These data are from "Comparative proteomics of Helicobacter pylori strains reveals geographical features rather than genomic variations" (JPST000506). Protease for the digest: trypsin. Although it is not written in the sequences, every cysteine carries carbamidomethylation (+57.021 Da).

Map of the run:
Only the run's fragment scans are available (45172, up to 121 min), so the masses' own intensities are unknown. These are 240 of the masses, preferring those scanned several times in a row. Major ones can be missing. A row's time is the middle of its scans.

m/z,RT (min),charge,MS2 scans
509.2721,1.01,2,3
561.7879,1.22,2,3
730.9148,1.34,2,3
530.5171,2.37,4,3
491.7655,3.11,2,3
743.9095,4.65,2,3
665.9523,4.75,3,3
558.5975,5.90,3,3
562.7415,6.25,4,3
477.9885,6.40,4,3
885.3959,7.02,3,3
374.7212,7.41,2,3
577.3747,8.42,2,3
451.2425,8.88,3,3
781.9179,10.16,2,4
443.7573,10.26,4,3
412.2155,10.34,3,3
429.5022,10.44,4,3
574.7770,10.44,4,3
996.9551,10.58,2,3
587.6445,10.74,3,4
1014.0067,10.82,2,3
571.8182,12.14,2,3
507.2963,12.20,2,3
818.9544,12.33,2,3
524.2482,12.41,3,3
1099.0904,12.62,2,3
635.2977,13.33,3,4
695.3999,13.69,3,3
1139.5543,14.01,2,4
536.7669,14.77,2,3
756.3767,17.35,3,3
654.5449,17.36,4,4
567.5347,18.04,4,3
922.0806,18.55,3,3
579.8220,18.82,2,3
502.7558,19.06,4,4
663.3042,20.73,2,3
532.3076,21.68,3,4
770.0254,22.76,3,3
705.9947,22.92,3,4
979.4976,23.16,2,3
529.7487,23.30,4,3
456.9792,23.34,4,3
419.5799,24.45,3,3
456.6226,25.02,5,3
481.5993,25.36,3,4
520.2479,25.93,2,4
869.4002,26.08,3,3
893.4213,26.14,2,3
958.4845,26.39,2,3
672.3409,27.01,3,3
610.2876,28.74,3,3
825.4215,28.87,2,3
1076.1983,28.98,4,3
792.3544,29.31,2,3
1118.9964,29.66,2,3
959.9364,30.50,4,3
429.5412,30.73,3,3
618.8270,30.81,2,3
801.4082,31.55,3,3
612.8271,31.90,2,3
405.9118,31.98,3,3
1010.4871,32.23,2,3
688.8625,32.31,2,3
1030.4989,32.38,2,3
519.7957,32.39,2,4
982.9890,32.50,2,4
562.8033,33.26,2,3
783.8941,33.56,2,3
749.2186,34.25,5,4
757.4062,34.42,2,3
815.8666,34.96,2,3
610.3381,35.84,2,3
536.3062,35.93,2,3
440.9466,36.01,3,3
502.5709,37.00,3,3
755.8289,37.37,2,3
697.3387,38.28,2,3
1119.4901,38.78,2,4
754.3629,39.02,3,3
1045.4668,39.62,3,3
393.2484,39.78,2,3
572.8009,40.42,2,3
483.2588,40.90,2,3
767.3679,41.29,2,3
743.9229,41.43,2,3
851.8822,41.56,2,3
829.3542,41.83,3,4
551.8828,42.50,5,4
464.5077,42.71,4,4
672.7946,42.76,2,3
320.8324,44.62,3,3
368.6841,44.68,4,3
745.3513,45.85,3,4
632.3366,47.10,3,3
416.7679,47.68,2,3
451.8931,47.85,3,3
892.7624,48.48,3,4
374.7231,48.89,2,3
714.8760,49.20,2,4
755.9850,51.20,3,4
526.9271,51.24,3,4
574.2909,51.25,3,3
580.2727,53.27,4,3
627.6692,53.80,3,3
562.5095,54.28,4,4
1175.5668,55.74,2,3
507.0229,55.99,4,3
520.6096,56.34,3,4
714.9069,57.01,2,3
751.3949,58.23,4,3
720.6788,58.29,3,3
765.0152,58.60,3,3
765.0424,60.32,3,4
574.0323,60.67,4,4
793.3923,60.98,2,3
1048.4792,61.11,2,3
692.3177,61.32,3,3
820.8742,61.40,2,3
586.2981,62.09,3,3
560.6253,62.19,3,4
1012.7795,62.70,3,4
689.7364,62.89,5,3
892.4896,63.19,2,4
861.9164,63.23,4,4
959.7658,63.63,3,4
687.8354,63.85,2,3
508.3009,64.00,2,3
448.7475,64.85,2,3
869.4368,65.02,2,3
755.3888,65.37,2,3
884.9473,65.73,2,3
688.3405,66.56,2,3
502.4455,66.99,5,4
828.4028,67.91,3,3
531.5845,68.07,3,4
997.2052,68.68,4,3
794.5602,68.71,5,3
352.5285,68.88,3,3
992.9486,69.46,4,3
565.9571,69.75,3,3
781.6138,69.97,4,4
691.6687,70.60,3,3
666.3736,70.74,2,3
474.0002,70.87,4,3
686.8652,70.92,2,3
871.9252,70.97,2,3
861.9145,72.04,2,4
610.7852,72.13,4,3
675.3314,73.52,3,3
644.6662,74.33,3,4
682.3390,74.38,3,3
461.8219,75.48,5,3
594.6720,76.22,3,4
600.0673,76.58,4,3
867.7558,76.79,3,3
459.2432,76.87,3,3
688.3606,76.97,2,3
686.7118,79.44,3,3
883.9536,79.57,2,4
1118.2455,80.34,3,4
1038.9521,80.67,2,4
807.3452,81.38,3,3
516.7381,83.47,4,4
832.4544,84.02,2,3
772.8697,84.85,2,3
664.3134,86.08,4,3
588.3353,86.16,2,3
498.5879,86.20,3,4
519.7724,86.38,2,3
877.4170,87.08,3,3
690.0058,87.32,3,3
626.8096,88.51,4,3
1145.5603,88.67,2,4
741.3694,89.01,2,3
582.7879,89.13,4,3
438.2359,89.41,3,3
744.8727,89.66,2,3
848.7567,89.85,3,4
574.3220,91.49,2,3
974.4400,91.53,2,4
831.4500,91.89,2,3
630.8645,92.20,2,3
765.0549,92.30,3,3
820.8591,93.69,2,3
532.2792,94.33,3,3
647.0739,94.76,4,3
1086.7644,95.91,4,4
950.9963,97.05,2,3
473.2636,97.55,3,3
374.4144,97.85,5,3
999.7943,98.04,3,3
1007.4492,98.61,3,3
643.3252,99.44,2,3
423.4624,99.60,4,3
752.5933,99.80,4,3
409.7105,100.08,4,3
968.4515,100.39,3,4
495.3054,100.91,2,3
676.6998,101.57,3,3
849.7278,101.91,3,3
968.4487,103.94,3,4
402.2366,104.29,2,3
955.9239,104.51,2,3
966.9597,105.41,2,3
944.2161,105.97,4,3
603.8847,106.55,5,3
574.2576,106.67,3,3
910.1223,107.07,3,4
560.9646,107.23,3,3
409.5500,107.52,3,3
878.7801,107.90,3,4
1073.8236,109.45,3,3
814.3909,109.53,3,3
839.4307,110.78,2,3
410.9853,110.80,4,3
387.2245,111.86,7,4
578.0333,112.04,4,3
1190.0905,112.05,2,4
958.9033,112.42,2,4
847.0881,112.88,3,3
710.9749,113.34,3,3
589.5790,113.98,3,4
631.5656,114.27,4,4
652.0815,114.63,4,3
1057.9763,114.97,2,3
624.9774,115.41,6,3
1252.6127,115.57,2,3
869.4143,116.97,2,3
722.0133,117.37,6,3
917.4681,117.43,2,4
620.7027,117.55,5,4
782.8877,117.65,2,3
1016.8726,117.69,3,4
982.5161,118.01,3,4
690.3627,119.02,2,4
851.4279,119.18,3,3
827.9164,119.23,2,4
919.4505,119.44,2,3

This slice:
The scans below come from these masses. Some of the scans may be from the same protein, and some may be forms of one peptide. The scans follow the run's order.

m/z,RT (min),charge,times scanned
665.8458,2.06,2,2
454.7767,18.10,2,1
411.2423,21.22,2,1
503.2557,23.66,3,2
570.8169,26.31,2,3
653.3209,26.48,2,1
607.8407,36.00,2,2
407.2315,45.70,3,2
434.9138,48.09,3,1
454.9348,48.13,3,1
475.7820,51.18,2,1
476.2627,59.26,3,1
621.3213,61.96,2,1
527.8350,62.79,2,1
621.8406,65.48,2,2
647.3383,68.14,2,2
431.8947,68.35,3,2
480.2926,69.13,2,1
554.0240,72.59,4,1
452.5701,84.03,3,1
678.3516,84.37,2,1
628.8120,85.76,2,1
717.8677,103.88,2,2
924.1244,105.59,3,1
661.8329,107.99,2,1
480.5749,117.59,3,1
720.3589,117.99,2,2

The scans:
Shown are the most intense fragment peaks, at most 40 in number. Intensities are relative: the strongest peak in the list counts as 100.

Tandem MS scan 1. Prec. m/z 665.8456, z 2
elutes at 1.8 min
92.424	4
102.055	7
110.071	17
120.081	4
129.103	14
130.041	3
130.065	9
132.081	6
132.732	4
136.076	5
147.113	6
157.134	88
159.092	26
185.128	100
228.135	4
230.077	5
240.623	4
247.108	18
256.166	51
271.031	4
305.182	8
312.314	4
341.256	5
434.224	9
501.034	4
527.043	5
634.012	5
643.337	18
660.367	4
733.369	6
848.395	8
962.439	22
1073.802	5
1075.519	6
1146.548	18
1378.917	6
Labelled peaks:
y1	147.113
y3	305.182
y4	434.224
y7	733.369
y8	848.395
y9	962.439
y10	1075.519
y11	1146.548
b2	185.128
b3	256.166
y1-H2O	129.103
a2	157.134
int LN	228.135
int NN(+0.98)	230.077
imm E	102.055
Assignment: ALALNN(+0.98)GEIEASK
Confidence: 98%
Source protein: Metal-dependent hydrolase (F7218_00820, A0A7K1NYB4)

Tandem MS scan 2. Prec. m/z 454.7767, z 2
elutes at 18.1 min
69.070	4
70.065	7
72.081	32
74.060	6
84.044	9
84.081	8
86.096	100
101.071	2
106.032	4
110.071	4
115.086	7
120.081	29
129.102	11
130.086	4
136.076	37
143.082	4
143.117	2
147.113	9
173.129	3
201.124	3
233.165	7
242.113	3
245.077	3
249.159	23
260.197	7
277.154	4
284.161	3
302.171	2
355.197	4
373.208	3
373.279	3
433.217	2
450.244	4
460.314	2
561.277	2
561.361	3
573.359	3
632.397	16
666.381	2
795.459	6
Labelled peaks:
y1	147.113
y2	260.197
y3	373.279
y4	460.314
y5	561.361
y6	632.397
y7	795.459
b2	277.154
y1-H2O	129.102
y1-NH3	130.086
a2	249.159
int SL-CO	173.129
int SL	201.124
int TSL-H2O	284.161
int TSL	302.171
int ATSL	373.208
imm T	74.060
imm K-NH3	84.081
imm L/I	86.096
imm Y	136.076
Assignment: IYATSLLK
Confidence: 99%
Source protein: Tetratricopeptide repeat protein (RGC53_03055, A0AAW8XCG0)

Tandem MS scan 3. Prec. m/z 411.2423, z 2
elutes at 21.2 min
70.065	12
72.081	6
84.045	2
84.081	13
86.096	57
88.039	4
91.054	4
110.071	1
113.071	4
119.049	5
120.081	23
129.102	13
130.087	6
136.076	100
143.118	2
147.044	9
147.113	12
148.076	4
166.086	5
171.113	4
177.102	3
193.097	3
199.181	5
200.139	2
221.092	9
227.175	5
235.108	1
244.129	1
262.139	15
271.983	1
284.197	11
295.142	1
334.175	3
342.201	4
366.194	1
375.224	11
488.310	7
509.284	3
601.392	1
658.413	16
Labelled peaks:
y1	147.113
y2	262.139
y3	375.224
y4	488.310
y5	601.392
y6	658.413
b2	221.092
b3	334.175
y1-H2O	129.102
y1-NH3	130.087
y2-H2O	244.129
a2	193.097
int GL-CO	143.118
int GL	171.113
int LL-CO	199.181
int LL	227.175
int GLL	284.197
int LLD	342.201
imm K-NH3	84.081
imm L/I	86.096
imm D	88.039
imm Y	136.076
Assignment: YGLLLDK
Confidence: 99%
Source protein: Flagellar protein (B0X41_04745, A0AB36KFF1)

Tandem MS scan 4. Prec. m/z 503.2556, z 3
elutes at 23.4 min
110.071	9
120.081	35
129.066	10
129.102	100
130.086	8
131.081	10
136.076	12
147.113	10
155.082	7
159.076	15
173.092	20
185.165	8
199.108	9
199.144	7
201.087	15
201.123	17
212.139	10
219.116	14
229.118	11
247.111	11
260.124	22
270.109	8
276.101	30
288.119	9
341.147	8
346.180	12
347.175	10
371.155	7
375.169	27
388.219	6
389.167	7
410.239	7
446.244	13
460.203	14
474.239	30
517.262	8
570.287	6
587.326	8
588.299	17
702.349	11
Labelled peaks: none
Assignment: no reliable match

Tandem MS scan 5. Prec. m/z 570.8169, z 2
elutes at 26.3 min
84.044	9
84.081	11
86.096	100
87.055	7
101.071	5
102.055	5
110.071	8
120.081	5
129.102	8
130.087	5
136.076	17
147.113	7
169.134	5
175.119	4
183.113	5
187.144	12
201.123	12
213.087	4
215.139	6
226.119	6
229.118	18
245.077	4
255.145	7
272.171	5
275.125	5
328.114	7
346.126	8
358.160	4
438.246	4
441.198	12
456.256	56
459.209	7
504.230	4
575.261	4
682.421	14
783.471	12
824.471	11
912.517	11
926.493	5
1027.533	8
Labelled peaks:
y1	175.119
y2	272.171
y4	456.256
y6	682.421
y7	783.471
y8	912.517
y9	1027.533
b2	229.118
b3	358.160
b4	459.209
y2-NH3	255.145
y4-H2O	438.246
b4-H2O	441.198
a2	201.123
int TL-CO	187.144
int TL	215.139
int DE	245.077
int DET-H2O	328.114
int DET	346.126
imm E-H2O	84.044
imm L/I	86.096
imm E	102.055
Assignment: IDETLLPSPR
Confidence: 99%
Source protein: Oxygen-independent coproporphyrinogen III oxidase (hemN, Q9ZLH0)

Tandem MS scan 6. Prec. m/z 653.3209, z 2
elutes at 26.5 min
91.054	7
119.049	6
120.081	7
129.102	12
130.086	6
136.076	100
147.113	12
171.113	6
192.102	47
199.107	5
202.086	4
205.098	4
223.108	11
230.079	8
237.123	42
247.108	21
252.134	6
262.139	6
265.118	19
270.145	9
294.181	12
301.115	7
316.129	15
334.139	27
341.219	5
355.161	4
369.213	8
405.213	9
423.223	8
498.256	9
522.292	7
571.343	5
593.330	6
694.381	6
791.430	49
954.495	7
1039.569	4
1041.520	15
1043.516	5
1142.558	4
Labelled peaks:
y1	147.113
y2	294.181
y3	423.223
y4	522.292
y5	593.330
y6	694.381
y7	791.430
y8	954.495
y9	1041.520
b2	265.118
y1-H2O	129.102
y1-NH3	130.086
y3-H2O	405.213
b2-H2O	247.108
b3-H2O	334.139
a2	237.123
int AV	171.113
int PT	199.107
int PTA-H2O	252.134
int PTA	270.145
int PTAV	369.213
int PTAVE	498.256
imm F	120.081
imm Y	136.076
Assignment: YTSYPTAVEFK
Confidence: 99%
Source protein: Oxygen-independent coproporphyrinogen III oxidase (hemN, Q9ZLH0)

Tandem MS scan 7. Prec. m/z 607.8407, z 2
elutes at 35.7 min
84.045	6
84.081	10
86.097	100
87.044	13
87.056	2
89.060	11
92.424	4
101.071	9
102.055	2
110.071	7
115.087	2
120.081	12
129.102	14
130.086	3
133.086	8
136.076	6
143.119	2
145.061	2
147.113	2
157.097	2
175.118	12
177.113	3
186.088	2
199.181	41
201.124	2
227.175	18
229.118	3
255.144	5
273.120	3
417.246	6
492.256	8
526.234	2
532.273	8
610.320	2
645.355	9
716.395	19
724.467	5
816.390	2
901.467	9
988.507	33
Labelled peaks:
y1	175.118
y3	417.246
y4	532.273
y5	645.355
y6	716.395
y8	901.467
y9	988.507
b2	227.175
a2	199.181
int SG	145.061
int GQ	186.088
int LS	201.124
int LD	229.118
int SGQ	273.120
imm E-H2O	84.045
imm L/I	86.097
imm Q	101.071
imm E	102.055
Assignment: LLSGQALDLER
Confidence: 99%
Source protein: Metal-dependent hydrolase (F7218_00820, A0A7K1NYB4)

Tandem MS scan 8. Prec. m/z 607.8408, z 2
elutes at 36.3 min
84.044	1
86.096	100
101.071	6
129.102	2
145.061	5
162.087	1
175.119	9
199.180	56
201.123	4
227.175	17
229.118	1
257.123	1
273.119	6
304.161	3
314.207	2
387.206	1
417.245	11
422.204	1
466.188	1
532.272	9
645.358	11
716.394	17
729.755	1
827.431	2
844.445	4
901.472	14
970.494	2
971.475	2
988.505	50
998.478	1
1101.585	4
Same precursor as scan 7. Recurring here: scan 7's b2, y1, y3, y4, y5, y6, y8 and y9.
Labelled peaks:
y1	175.119
y2	304.161
y3	417.245
y4	532.272
y5	645.358
y6	716.394
y7	844.445
y8	901.472
y9	988.505
y10	1101.585
b2	227.175
b3	314.207
y7-NH3	827.431
y9-H2O	970.494
y9-NH3	971.475
a2	199.180
int SG	145.061
int LS	201.123
int LD	229.118
int GQA	257.123
int SGQ	273.119
imm E-H2O	84.044
imm L/I	86.096
imm Q	101.071
Assignment: LLSGQALDLER
Confidence: 99%
Source protein: Metal-dependent hydrolase (F7218_00820, A0A7K1NYB4)

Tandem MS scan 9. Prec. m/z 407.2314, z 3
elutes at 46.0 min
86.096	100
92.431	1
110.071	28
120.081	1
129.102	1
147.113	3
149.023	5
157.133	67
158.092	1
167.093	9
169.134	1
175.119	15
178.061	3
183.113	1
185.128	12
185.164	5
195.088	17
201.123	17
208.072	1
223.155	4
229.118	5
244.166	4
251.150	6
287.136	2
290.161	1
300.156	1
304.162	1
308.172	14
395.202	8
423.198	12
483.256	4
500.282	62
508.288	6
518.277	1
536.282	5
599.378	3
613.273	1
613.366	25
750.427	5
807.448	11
Labelled peaks:
y1	175.119
y2	304.162
y4	500.282
y5	613.366
y6	750.427
y7	807.448
y9++	518.277
b2	185.128
b3	300.156
y1-NH3	158.092
y2-NH3	287.136
y4-NH3	483.256
a2	157.133
int GH-CO	167.093
int GH	195.088
int LD-CO	201.123
int HL-CO	223.155
int LD	229.118
int HL	251.150
int LGH	308.172
int DLGH	423.198
imm L/I	86.096
imm H	110.071
Assignment: ALDLGHLPVER
Confidence: 99%
Source protein: Oxygen-independent coproporphyrinogen III oxidase (hemN, Q9ZLH0)

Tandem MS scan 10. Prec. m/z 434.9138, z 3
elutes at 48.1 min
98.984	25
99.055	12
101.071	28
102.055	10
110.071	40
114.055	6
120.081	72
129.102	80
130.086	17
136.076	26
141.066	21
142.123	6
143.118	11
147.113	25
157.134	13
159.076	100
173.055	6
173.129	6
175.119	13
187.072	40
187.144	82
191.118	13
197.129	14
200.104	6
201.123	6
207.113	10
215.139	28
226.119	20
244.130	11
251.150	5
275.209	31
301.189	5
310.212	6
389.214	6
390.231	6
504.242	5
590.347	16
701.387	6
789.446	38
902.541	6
Labelled peaks:
y1	147.113
y2	275.209
y3	390.231
y5	590.347
y7	789.446
y8	902.541
b2	187.072
y1-H2O	129.102
y1-NH3	130.086
y6-NH3	701.387
a2	159.076
imm Q	101.071
Assignment: DALTLAQSLDKK
Confidence: 99%
Source protein: Tetratricopeptide repeat protein (RGC53_03055, A0AAW8XCG0)

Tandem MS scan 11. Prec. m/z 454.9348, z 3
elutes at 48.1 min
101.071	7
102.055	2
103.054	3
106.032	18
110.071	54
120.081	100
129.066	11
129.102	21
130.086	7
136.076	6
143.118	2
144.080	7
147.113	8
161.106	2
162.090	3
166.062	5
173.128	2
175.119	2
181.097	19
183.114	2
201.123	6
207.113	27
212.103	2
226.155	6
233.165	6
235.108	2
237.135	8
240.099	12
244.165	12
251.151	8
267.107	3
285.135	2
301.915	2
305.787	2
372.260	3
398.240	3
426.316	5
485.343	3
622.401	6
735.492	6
Labelled peaks:
y1	147.113
y2	244.165
y3	372.260
y4	485.343
y5	622.401
y6	735.492
b2	240.099
y1-H2O	129.102
y1-NH3	130.086
y2-H2O	226.155
a2	212.103
int LH	251.151
imm Q	101.071
imm H	110.071
imm F	120.081
Assignment: (-17.03)-QQQFILHIKPK
Confidence: 99%
Source protein: Tetratricopeptide repeat protein (RGC53_03055, A0AAW8XCG0)

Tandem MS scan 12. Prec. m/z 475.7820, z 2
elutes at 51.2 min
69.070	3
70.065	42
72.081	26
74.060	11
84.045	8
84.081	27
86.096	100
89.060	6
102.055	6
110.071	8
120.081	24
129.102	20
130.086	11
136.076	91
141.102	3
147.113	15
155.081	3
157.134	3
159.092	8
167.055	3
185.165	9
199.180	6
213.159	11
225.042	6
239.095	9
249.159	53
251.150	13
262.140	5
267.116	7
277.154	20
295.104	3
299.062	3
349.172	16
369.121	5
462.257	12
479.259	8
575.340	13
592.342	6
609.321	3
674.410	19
Labelled peaks:
y1	147.113
y2	262.140
y3	349.172
y4	462.257
y5	575.340
y6	674.410
b2	277.154
y1-H2O	129.102
y1-NH3	130.086
a2	249.159
int LV-CO	185.165
int LV	213.159
imm V	72.081
imm K-NH3	84.081
imm L/I	86.096
imm Y	136.076
Assignment: YLVLLSDK
Confidence: 99%
Source protein: Flagellar protein (B0X41_04745, A0AB36KFF1)

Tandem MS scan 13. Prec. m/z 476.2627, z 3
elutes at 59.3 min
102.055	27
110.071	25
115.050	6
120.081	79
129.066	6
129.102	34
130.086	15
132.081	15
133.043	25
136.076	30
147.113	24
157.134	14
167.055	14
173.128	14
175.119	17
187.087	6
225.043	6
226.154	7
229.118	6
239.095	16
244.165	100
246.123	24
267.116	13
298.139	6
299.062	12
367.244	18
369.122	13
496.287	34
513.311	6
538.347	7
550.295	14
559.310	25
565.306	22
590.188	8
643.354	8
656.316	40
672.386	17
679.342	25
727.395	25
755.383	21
Labelled peaks:
y1	147.113
y2	244.165
y5	559.310
y6	672.386
b3	367.244
b4	496.287
b5	656.316
b6	755.383
y1-H2O	129.102
y1-NH3	130.086
y2-H2O	226.154
b3-H2O++	175.119
a6	727.395
imm E	102.055
imm C(cam)	133.043
Assignment: RPIECVIDSIPK
Confidence: 99%
Source protein: Tetratricopeptide repeat protein (RGC53_03055, A0AAW8XCG0)

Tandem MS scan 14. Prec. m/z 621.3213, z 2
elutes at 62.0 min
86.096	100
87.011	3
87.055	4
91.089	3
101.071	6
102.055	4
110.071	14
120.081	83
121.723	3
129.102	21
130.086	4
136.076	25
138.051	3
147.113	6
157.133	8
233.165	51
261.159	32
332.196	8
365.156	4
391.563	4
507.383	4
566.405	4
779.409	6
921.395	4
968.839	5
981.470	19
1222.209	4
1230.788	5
Labelled peaks:
y1	147.113
y7	779.409
b2	261.159
b3	332.196
b9	981.470
y1-H2O	129.102
y1-NH3	130.086
a2	233.165
imm L/I	86.096
imm N	87.055
imm F	120.081
Assignment: FLAMNTGFVNK
Confidence: 99%
Source protein: Flagellar biosynthesis protein FlhA (flhA, O06758)

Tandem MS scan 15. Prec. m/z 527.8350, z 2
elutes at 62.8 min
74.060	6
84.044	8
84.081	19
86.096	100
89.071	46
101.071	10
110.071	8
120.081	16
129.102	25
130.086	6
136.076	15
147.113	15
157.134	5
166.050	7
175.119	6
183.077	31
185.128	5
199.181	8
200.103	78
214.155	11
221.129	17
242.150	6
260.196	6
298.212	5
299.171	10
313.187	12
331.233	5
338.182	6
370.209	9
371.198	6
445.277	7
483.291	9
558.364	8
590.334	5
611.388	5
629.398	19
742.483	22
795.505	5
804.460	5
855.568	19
Labelled peaks:
y1	147.113
y2	260.196
y3	331.233
y4	445.277
y5	558.364
y6	629.398
y7	742.483
y8	855.568
b2	200.103
b3	313.187
y1-H2O	129.102
y1-NH3	130.086
b2-NH3	183.077
int IA-CO	157.134
int IA	185.128
int QI-CO	214.155
int QI	242.150
int IIA	298.212
int ALN	299.171
int ALNA	370.209
imm Q-NH3	84.044
imm K-NH3	84.081
imm L/I	86.096
imm Q	101.071
Assignment: AQIIALNALK
Confidence: 99%
Source protein: Tetratricopeptide repeat protein (RGC53_03055, A0AAW8XCG0)

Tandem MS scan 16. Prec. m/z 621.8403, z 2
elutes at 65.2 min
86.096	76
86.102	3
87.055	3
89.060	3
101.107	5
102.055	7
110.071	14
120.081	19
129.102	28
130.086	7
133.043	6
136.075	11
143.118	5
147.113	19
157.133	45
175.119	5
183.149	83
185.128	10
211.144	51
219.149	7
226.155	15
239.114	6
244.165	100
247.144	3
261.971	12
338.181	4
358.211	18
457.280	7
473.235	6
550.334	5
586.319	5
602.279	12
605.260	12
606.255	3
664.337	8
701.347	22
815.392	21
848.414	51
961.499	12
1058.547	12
Labelled peaks:
y1	147.113
y2	244.165
y4	473.235
y5	602.279
y6	701.347
y7	848.414
y8	961.499
y9	1058.547
y10++	586.319
b2	185.128
y1-H2O	129.102
y1-NH3	130.086
y2-H2O	226.155
a2	157.133
int IP-CO	183.149
int IP	211.144
int FV-CO	219.149
int FV	247.144
int PLF	358.211
int PLFV	457.280
imm L/I	86.096
imm N	87.055
imm K	101.107
imm E	102.055
imm F	120.081
Assignment: AIPLFVENDPK
Confidence: 99%
Source protein: Tetratricopeptide repeat protein (RGC53_03055, A0AAW8XCG0)

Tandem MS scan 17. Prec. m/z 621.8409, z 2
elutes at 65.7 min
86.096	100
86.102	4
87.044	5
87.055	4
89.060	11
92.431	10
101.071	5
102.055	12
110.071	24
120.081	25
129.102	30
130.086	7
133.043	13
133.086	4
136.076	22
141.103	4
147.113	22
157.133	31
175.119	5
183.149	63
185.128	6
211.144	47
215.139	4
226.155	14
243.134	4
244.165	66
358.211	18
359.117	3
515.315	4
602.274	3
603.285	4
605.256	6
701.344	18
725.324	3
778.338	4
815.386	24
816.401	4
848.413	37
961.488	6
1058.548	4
Same precursor as scan 16. Shared peaks include scan 16's b2, y1, y2, y5, y6, y7, y8 and y9.
Labelled peaks:
y1	147.113
y2	244.165
y5	602.274
y6	701.344
y7	848.413
y8	961.488
y9	1058.548
b2	185.128
y1-H2O	129.102
y1-NH3	130.086
y2-H2O	226.155
a2	157.133
int IP-CO	183.149
int IP	211.144
int PLF	358.211
int END	359.117
imm L/I	86.096
imm N	87.055
imm E	102.055
imm F	120.081
Assignment: AIPLFVENDPK
Confidence: 99%
Source protein: Tetratricopeptide repeat protein (RGC53_03055, A0AAW8XCG0)

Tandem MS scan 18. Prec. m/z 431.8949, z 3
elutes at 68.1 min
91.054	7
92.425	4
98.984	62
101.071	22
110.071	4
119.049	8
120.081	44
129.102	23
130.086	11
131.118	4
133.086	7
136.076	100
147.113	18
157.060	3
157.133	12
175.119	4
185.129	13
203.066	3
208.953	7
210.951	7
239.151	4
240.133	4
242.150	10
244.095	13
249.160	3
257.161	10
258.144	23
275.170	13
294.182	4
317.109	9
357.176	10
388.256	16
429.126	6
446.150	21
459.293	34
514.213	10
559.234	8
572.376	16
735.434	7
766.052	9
Labelled peaks:
y1	147.113
y2	275.170
y3	388.256
y4	459.293
y5	572.376
y6	735.434
b2	203.066
b3	317.109
b4	446.150
b5	559.234
y1-H2O	129.102
y1-NH3	130.086
y2-H2O	257.161
y2-NH3	258.144
b4-NH3	429.126
int LA-CO	157.133
int LA	185.129
int LQ	242.150
int NE	244.095
int NEL	357.176
imm Q	101.071
imm Y	136.076
Assignment: SDNELYLALQK
Confidence: 99%
Source protein: Oxygen-independent coproporphyrinogen III oxidase (hemN, Q9ZLH0)

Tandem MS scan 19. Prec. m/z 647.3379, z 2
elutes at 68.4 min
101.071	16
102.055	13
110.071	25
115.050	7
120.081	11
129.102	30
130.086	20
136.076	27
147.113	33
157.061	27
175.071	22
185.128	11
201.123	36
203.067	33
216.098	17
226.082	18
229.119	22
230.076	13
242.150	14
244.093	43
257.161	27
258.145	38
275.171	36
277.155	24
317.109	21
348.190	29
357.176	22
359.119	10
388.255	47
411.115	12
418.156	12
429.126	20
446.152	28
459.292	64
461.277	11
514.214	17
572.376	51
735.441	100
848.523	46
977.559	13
The same neutral mass as scan 18, at another charge and at about the same time. The peaks in common include scan 18's b3, b4, y1, y2, y3, y4, y5 and y6.
Labelled peaks:
y1	147.113
y2	275.171
y3	388.255
y4	459.292
y5	572.376
y6	735.441
y7	848.523
y8	977.559
b2	203.067
b3	317.109
b4	446.152
y1-H2O	129.102
y1-NH3	130.086
y2-H2O	257.161
y2-NH3	258.145
b4-NH3	429.126
a2	175.071
a4	418.156
int LA	185.128
int NE-CO	216.098
int NE-H2O	226.082
int DN	230.076
int LQ	242.150
int NE	244.093
int LY	277.155
int YLA	348.190
int NEL	357.176
int DNE	359.119
int LYLA	461.277
imm Q	101.071
imm E	102.055
imm Y	136.076
Assignment: SDNELYLALQK
Confidence: 99%
Source protein: Oxygen-independent coproporphyrinogen III oxidase (hemN, Q9ZLH0)

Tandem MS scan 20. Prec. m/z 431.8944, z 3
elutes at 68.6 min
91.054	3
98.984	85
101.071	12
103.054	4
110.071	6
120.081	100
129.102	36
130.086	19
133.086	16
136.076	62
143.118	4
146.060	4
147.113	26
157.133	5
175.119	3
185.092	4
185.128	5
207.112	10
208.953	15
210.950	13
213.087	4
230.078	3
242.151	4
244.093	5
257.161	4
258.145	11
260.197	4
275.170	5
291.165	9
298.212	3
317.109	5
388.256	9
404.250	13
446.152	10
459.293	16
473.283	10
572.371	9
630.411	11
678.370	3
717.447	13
The same neutral mass as scan 19, in a different charge state and at about the same time. Recurring here: scan 19's b3, b4, y1, y2, y3, y4 and y5.
Labelled peaks:
y1	147.113
y2	275.170
y3	388.256
y4	459.293
y5	572.371
b3	317.109
b4	446.152
y1-H2O	129.102
y1-NH3	130.086
y2-H2O	257.161
y2-NH3	258.145
int LAL	298.212
imm Q	101.071
imm Y	136.076
Assignment: SDNELYLALQK
Confidence: 99%
Source protein: Oxygen-independent coproporphyrinogen III oxidase (hemN, Q9ZLH0)

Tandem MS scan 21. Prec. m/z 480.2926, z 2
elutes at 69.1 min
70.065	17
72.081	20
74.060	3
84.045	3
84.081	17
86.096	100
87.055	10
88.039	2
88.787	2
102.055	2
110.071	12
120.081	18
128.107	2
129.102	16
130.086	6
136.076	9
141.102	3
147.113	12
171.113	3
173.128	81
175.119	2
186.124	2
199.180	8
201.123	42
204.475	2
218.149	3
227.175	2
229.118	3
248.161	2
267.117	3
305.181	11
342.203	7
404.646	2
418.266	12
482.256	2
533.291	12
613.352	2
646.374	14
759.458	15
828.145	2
Labelled peaks:
y1	147.113
y2	248.161
y3	305.181
y4	418.266
y5	533.291
y6	646.374
y7	759.458
b2	201.123
y1-H2O	129.102
y1-NH3	130.086
a2	173.128
int IG	171.113
int LL-CO	199.180
int LL	227.175
int ID	229.118
int LID	342.203
imm T	74.060
imm K-NH3	84.081
imm L/I	86.096
imm D	88.039
Assignment: SLLIDIGTK
Confidence: 99%
Source protein: Tetratricopeptide repeat protein (RGC53_03055, A0AAW8XCG0)

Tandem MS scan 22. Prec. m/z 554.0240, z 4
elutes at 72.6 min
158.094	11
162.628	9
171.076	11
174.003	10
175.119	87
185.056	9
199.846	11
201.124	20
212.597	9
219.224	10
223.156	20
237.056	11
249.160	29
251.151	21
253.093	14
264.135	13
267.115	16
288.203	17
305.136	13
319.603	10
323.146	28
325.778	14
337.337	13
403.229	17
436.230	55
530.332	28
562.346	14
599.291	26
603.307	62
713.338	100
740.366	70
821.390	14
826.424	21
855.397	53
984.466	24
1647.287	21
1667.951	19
Labelled peaks:
y1	175.119
y3	403.229
y5	603.307
y6	740.366
y7	855.397
b3	323.146
b4	436.230
b5	599.291
b6	713.338
b7	826.424
b3-H2O	305.136
a2	158.094
int HL-CO	223.156
int HL	251.151
int DH	253.093
Assignment: NAHLYNLQYLQDHAELDR
Confidence: 99%
Source protein: a variant or close relative of Tetratricopeptide repeat protein (RGC53_03055, A0AAW8XCG0)

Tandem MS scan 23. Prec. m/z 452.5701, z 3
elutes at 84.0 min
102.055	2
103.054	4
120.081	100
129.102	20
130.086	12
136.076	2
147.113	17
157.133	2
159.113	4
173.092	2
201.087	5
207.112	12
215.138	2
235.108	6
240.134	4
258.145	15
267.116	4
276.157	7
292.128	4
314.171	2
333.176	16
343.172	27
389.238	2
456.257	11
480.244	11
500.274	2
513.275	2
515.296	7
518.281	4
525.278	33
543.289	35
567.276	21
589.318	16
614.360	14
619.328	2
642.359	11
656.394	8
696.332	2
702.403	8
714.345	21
Labelled peaks:
y1	147.113
y2	276.157
y3	333.176
y4	480.244
y5	567.276
y6	714.345
b3	343.172
b4	456.257
b5	543.289
b6	642.359
y1-H2O	129.102
y1-NH3	130.086
y2-H2O	258.145
y6-H2O	696.332
b5-H2O	525.278
a5	515.296
a6	614.360
int FS-CO	207.112
int FS	235.108
int SFG	292.128
imm E	102.055
imm F	120.081
Assignment: RADLSVFSFGEK
Confidence: 99%
Source protein: Metal-dependent hydrolase (F7218_00820, A0A7K1NYB4)
Likely also present: KETLALIAEIEK (3+), giving y3 389.238, y4 518.281, y5 589.318, b6 656.394, y6 702.403

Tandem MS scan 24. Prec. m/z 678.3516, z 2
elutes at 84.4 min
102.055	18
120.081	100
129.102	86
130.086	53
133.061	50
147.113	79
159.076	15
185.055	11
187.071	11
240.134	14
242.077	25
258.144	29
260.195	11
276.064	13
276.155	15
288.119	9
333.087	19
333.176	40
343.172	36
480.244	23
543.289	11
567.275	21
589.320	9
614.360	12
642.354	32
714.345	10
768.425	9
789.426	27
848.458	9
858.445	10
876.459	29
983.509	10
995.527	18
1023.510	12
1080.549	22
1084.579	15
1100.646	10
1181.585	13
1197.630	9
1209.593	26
The same neutral mass as scan 23, in a different charge state and at about the same time. Recurring here: that scan's b5, b6, y1, y2, y3, y4, y5 and y6.
Labelled peaks:
y1	147.113
y2	276.155
y3	333.176
y4	480.244
y5	567.275
y6	714.345
b3	343.172
b5	543.289
b6	642.354
b7	789.426
b8	876.459
b10	1080.549
b11	1209.593
y1-H2O	129.102
y1-NH3	130.086
y2-H2O	258.144
y9-H2O	995.527
y11-H2O	1181.585
b8-H2O	858.445
a6	614.360
a8	848.458
int AD-CO	159.076
int AD	187.071
imm E	102.055
imm F	120.081
Assignment: RADLSVFSFGEK
Confidence: 99%
Source protein: Metal-dependent hydrolase (F7218_00820, A0A7K1NYB4)

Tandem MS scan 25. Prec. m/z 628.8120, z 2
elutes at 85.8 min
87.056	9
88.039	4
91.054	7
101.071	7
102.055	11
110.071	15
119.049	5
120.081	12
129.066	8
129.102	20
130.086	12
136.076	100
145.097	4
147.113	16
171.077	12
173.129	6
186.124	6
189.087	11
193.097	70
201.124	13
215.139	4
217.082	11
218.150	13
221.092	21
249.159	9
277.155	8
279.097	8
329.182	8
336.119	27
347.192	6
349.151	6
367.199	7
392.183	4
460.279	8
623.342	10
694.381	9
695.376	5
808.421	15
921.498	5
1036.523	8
Labelled peaks:
y1	147.113
y2	218.150
y3	347.192
y4	460.279
y5	623.342
y6	694.381
y7	808.421
y8	921.498
y9	1036.523
b2	221.092
b3	336.119
y1-H2O	129.102
y1-NH3	130.086
y2-NH3	201.124
y3-H2O	329.182
a2	193.097
int YL-CO	249.159
int YL	277.155
int YD	279.097
int NAY	349.151
int YDL	392.183
imm N	87.056
imm D	88.039
imm E	102.055
imm Y	136.076
Assignment: GYDLNAYLEAK
Confidence: 99%
Source protein: Tetratricopeptide repeat protein (RGC53_03055, A0AAW8XCG0)

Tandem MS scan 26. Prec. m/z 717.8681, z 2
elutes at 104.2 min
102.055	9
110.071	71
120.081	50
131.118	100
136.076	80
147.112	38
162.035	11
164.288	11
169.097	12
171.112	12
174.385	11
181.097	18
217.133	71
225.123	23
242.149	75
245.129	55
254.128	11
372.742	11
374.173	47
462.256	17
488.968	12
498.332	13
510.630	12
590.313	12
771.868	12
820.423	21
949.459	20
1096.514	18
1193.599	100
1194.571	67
Labelled peaks:
y1	147.112
y4	462.256
y5	590.313
y7	820.423
y8	949.459
y9	1096.514
y10	1193.599
b2	242.149
b2-NH3	225.123
int PFE	374.173
imm E	102.055
imm F	120.081
Assignment: IQPFEMVQESVK
Confidence: 99%
Source protein: Oxygen-independent coproporphyrinogen III oxidase (hemN, Q9ZLH0)

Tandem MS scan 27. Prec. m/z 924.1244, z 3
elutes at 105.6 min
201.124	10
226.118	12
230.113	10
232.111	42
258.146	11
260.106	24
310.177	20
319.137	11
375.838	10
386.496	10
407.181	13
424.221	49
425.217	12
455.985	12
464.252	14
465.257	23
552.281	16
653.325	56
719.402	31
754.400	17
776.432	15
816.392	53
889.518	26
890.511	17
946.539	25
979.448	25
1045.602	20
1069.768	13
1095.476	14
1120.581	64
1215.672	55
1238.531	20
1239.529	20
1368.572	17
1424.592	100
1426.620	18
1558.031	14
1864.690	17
Labelled peaks:
y2	310.177
y3	424.221
y4	552.281
y5	653.325
y6	816.392
y7	979.448
y10	1238.531
y12	1424.592
b6	719.402
b7	776.432
b8	889.518
b9	946.539
b10	1045.602
b9-NH3++	465.257
b12-H2O	1215.672
int VT	201.124
int TQ	230.113
int GVT	258.146
y10 isotope	1239.529
Assignment: KFTQTIGIGVTSIGEGSDYYTQNYK
Confidence: 99%
Source protein: Oxygen-independent coproporphyrinogen III oxidase (hemN, Q9ZLH0)

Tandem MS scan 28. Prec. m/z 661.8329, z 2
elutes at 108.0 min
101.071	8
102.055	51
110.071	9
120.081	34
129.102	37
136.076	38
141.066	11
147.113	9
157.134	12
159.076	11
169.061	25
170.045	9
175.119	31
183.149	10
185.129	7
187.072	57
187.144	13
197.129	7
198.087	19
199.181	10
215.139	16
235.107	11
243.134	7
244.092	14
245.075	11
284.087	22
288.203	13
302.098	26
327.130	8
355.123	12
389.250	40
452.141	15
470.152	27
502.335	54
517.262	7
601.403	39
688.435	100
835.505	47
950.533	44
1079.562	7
Labelled peaks:
y1	175.119
y2	288.203
y3	389.250
y4	502.335
y5	601.403
y6	688.435
y7	835.505
y8	950.533
b2	187.072
b3	244.092
b2-H2O	169.061
b4-H2O	355.123
b5-H2O	470.152
a1	102.055
a2	159.076
int LT-CO	187.144
int LT-H2O	197.129
int LT	215.139
int FS	235.107
int ED	245.075
int GED-H2O	284.087
int GED	302.098
imm F	120.081
Assignment: EGGEDFSVLTLR
Confidence: 99%
Source protein: Tetratricopeptide repeat protein (RGC53_03055, A0AAW8XCG0)

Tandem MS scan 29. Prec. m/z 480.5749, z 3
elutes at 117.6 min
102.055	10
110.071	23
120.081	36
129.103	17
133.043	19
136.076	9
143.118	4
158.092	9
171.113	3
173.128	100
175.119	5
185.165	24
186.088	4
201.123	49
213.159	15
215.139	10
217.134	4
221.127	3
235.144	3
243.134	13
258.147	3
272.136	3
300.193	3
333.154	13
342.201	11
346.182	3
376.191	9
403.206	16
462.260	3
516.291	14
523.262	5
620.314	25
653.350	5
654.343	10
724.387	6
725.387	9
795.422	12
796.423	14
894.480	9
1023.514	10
Labelled peaks:
y1	175.119
y3	376.191
y4	523.262
y5	620.314
b2	186.088
b3	333.154
y2-NH3	272.136
a2	158.092
imm F	120.081
imm C(cam)	133.043
Assignment: NAFLITCPFSNR
Confidence: 99%
Source protein: Metal-dependent hydrolase (F7218_00820, A0A7K1NYB4)
Likely also present: SLVLEVAAHLGGNR (3+), giving b2 201.123, b3 300.193, y3 346.182, y4 403.206, y5 516.291, y6 653.350, y7 724.387, y8 795.422

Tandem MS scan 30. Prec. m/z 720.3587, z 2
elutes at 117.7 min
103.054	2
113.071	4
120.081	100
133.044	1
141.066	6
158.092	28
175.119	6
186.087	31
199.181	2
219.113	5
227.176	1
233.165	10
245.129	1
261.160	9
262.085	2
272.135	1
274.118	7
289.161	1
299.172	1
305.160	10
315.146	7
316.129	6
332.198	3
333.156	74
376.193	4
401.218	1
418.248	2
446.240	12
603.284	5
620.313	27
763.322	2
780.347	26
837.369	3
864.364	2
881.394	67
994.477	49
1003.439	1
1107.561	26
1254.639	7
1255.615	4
Same neutral mass as scan 29, in a different charge state and at about the same time. The peaks in common include scan 29's b2, b3, y1, y3 and y5.
Labelled peaks:
y1	175.119
y2	289.161
y3	376.193
y5	620.313
y6	780.347
y7	881.394
y8	994.477
y9	1107.561
y10	1254.639
b2	186.087
b3	333.156
b4	446.240
y2-NH3	272.135
y5-NH3	603.284
y6-NH3	763.322
y7-NH3	864.364
b3-H2O	315.146
b3-NH3	316.129
a2	158.092
a3	305.160
a4	418.248
int LI-CO	199.181
int AF	219.113
int LI	227.176
int FL-CO	233.165
int PF	245.129
int FL	261.160
int TC	262.085
int AFL	332.198
imm F	120.081
imm C(cam)	133.044
Assignment: NAFLITCPFSNR
Confidence: 99%
Source protein: Metal-dependent hydrolase (F7218_00820, A0A7K1NYB4)

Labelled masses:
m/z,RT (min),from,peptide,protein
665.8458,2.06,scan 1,ALALNN(+0.98)GEIEASK,Metal-dependent hydrolase (A0A7K1NYB4)
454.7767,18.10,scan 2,IYATSLLK,Tetratricopeptide repeat protein (A0AAW8XCG0)
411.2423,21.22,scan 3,YGLLLDK,Flagellar protein (A0AB36KFF1)
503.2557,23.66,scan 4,unassigned,-
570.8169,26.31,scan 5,IDETLLPSPR,hemN
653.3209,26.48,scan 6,YTSYPTAVEFK,hemN
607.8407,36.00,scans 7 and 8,LLSGQALDLER,Metal-dependent hydrolase (A0A7K1NYB4)
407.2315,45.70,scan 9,ALDLGHLPVER,hemN
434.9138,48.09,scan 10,DALTLAQSLDKK,Tetratricopeptide repeat protein (A0AAW8XCG0)
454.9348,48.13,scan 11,(-17.03)-QQQFILHIKPK,Tetratricopeptide repeat protein (A0AAW8XCG0)
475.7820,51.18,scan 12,YLVLLSDK,Flagellar protein (A0AB36KFF1)
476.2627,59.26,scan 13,RPIECVIDSIPK,Tetratricopeptide repeat protein (A0AAW8XCG0)
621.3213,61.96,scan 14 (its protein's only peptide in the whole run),FLAMNTGFVNK,flhA (rests on one peptide)
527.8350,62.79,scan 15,AQIIALNALK,Tetratricopeptide repeat protein (A0AAW8XCG0)
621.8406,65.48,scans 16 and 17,AIPLFVENDPK,Tetratricopeptide repeat protein (A0AAW8XCG0)
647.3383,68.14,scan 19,SDNELYLALQK,hemN
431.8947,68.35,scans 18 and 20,SDNELYLALQK,hemN
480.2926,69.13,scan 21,SLLIDIGTK,Tetratricopeptide repeat protein (A0AAW8XCG0)
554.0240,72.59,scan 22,NAHLYNLQYLQDHAELDR,a variant or close relative of Tetratricopeptide repeat protein (A0AAW8XCG0)
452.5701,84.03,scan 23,RADLSVFSFGEK,Metal-dependent hydrolase (A0A7K1NYB4)
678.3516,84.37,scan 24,RADLSVFSFGEK,Metal-dependent hydrolase (A0A7K1NYB4)
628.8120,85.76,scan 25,GYDLNAYLEAK,Tetratricopeptide repeat protein (A0AAW8XCG0)
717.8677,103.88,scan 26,IQPFEMVQESVK,hemN
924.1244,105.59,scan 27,KFTQTIGIGVTSIGEGSDYYTQNYK,hemN
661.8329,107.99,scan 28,EGGEDFSVLTLR,Tetratricopeptide repeat protein (A0AAW8XCG0)
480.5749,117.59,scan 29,NAFLITCPFSNR,Metal-dependent hydrolase (A0A7K1NYB4)
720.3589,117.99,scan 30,NAFLITCPFSNR,Metal-dependent hydrolase (A0A7K1NYB4)

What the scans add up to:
- Scans 1, 7, 8, 23, 24, 29 and 30: 4 peptides of Metal-dependent hydrolase (F7218_00820, A0A7K1NYB4). These scans cover residues 279-301 and 357-381 of its 409 residues.
- Scans 2, 10, 11, 13, 15, 16, 17, 21, 22, 25 and 28: 10 peptides of Tetratricopeptide repeat protein (RGC53_03055, A0AAW8XCG0) or of its close relatives.
- Scans 3 and 12: 2 peptides of Flagellar protein (B0X41_04745, A0AB36KFF1). These scans cover residues 253-267 of its 298 residues.
- Scans 5, 6, 9, 18, 19, 20, 26 and 27: 6 peptides of Oxygen-independent coproporphyrinogen III oxidase (hemN, Q9ZLH0). These scans cover residues 19-29, 187-198, 257-266, 295-305, 319-343 and 351-361 of its 457 residues.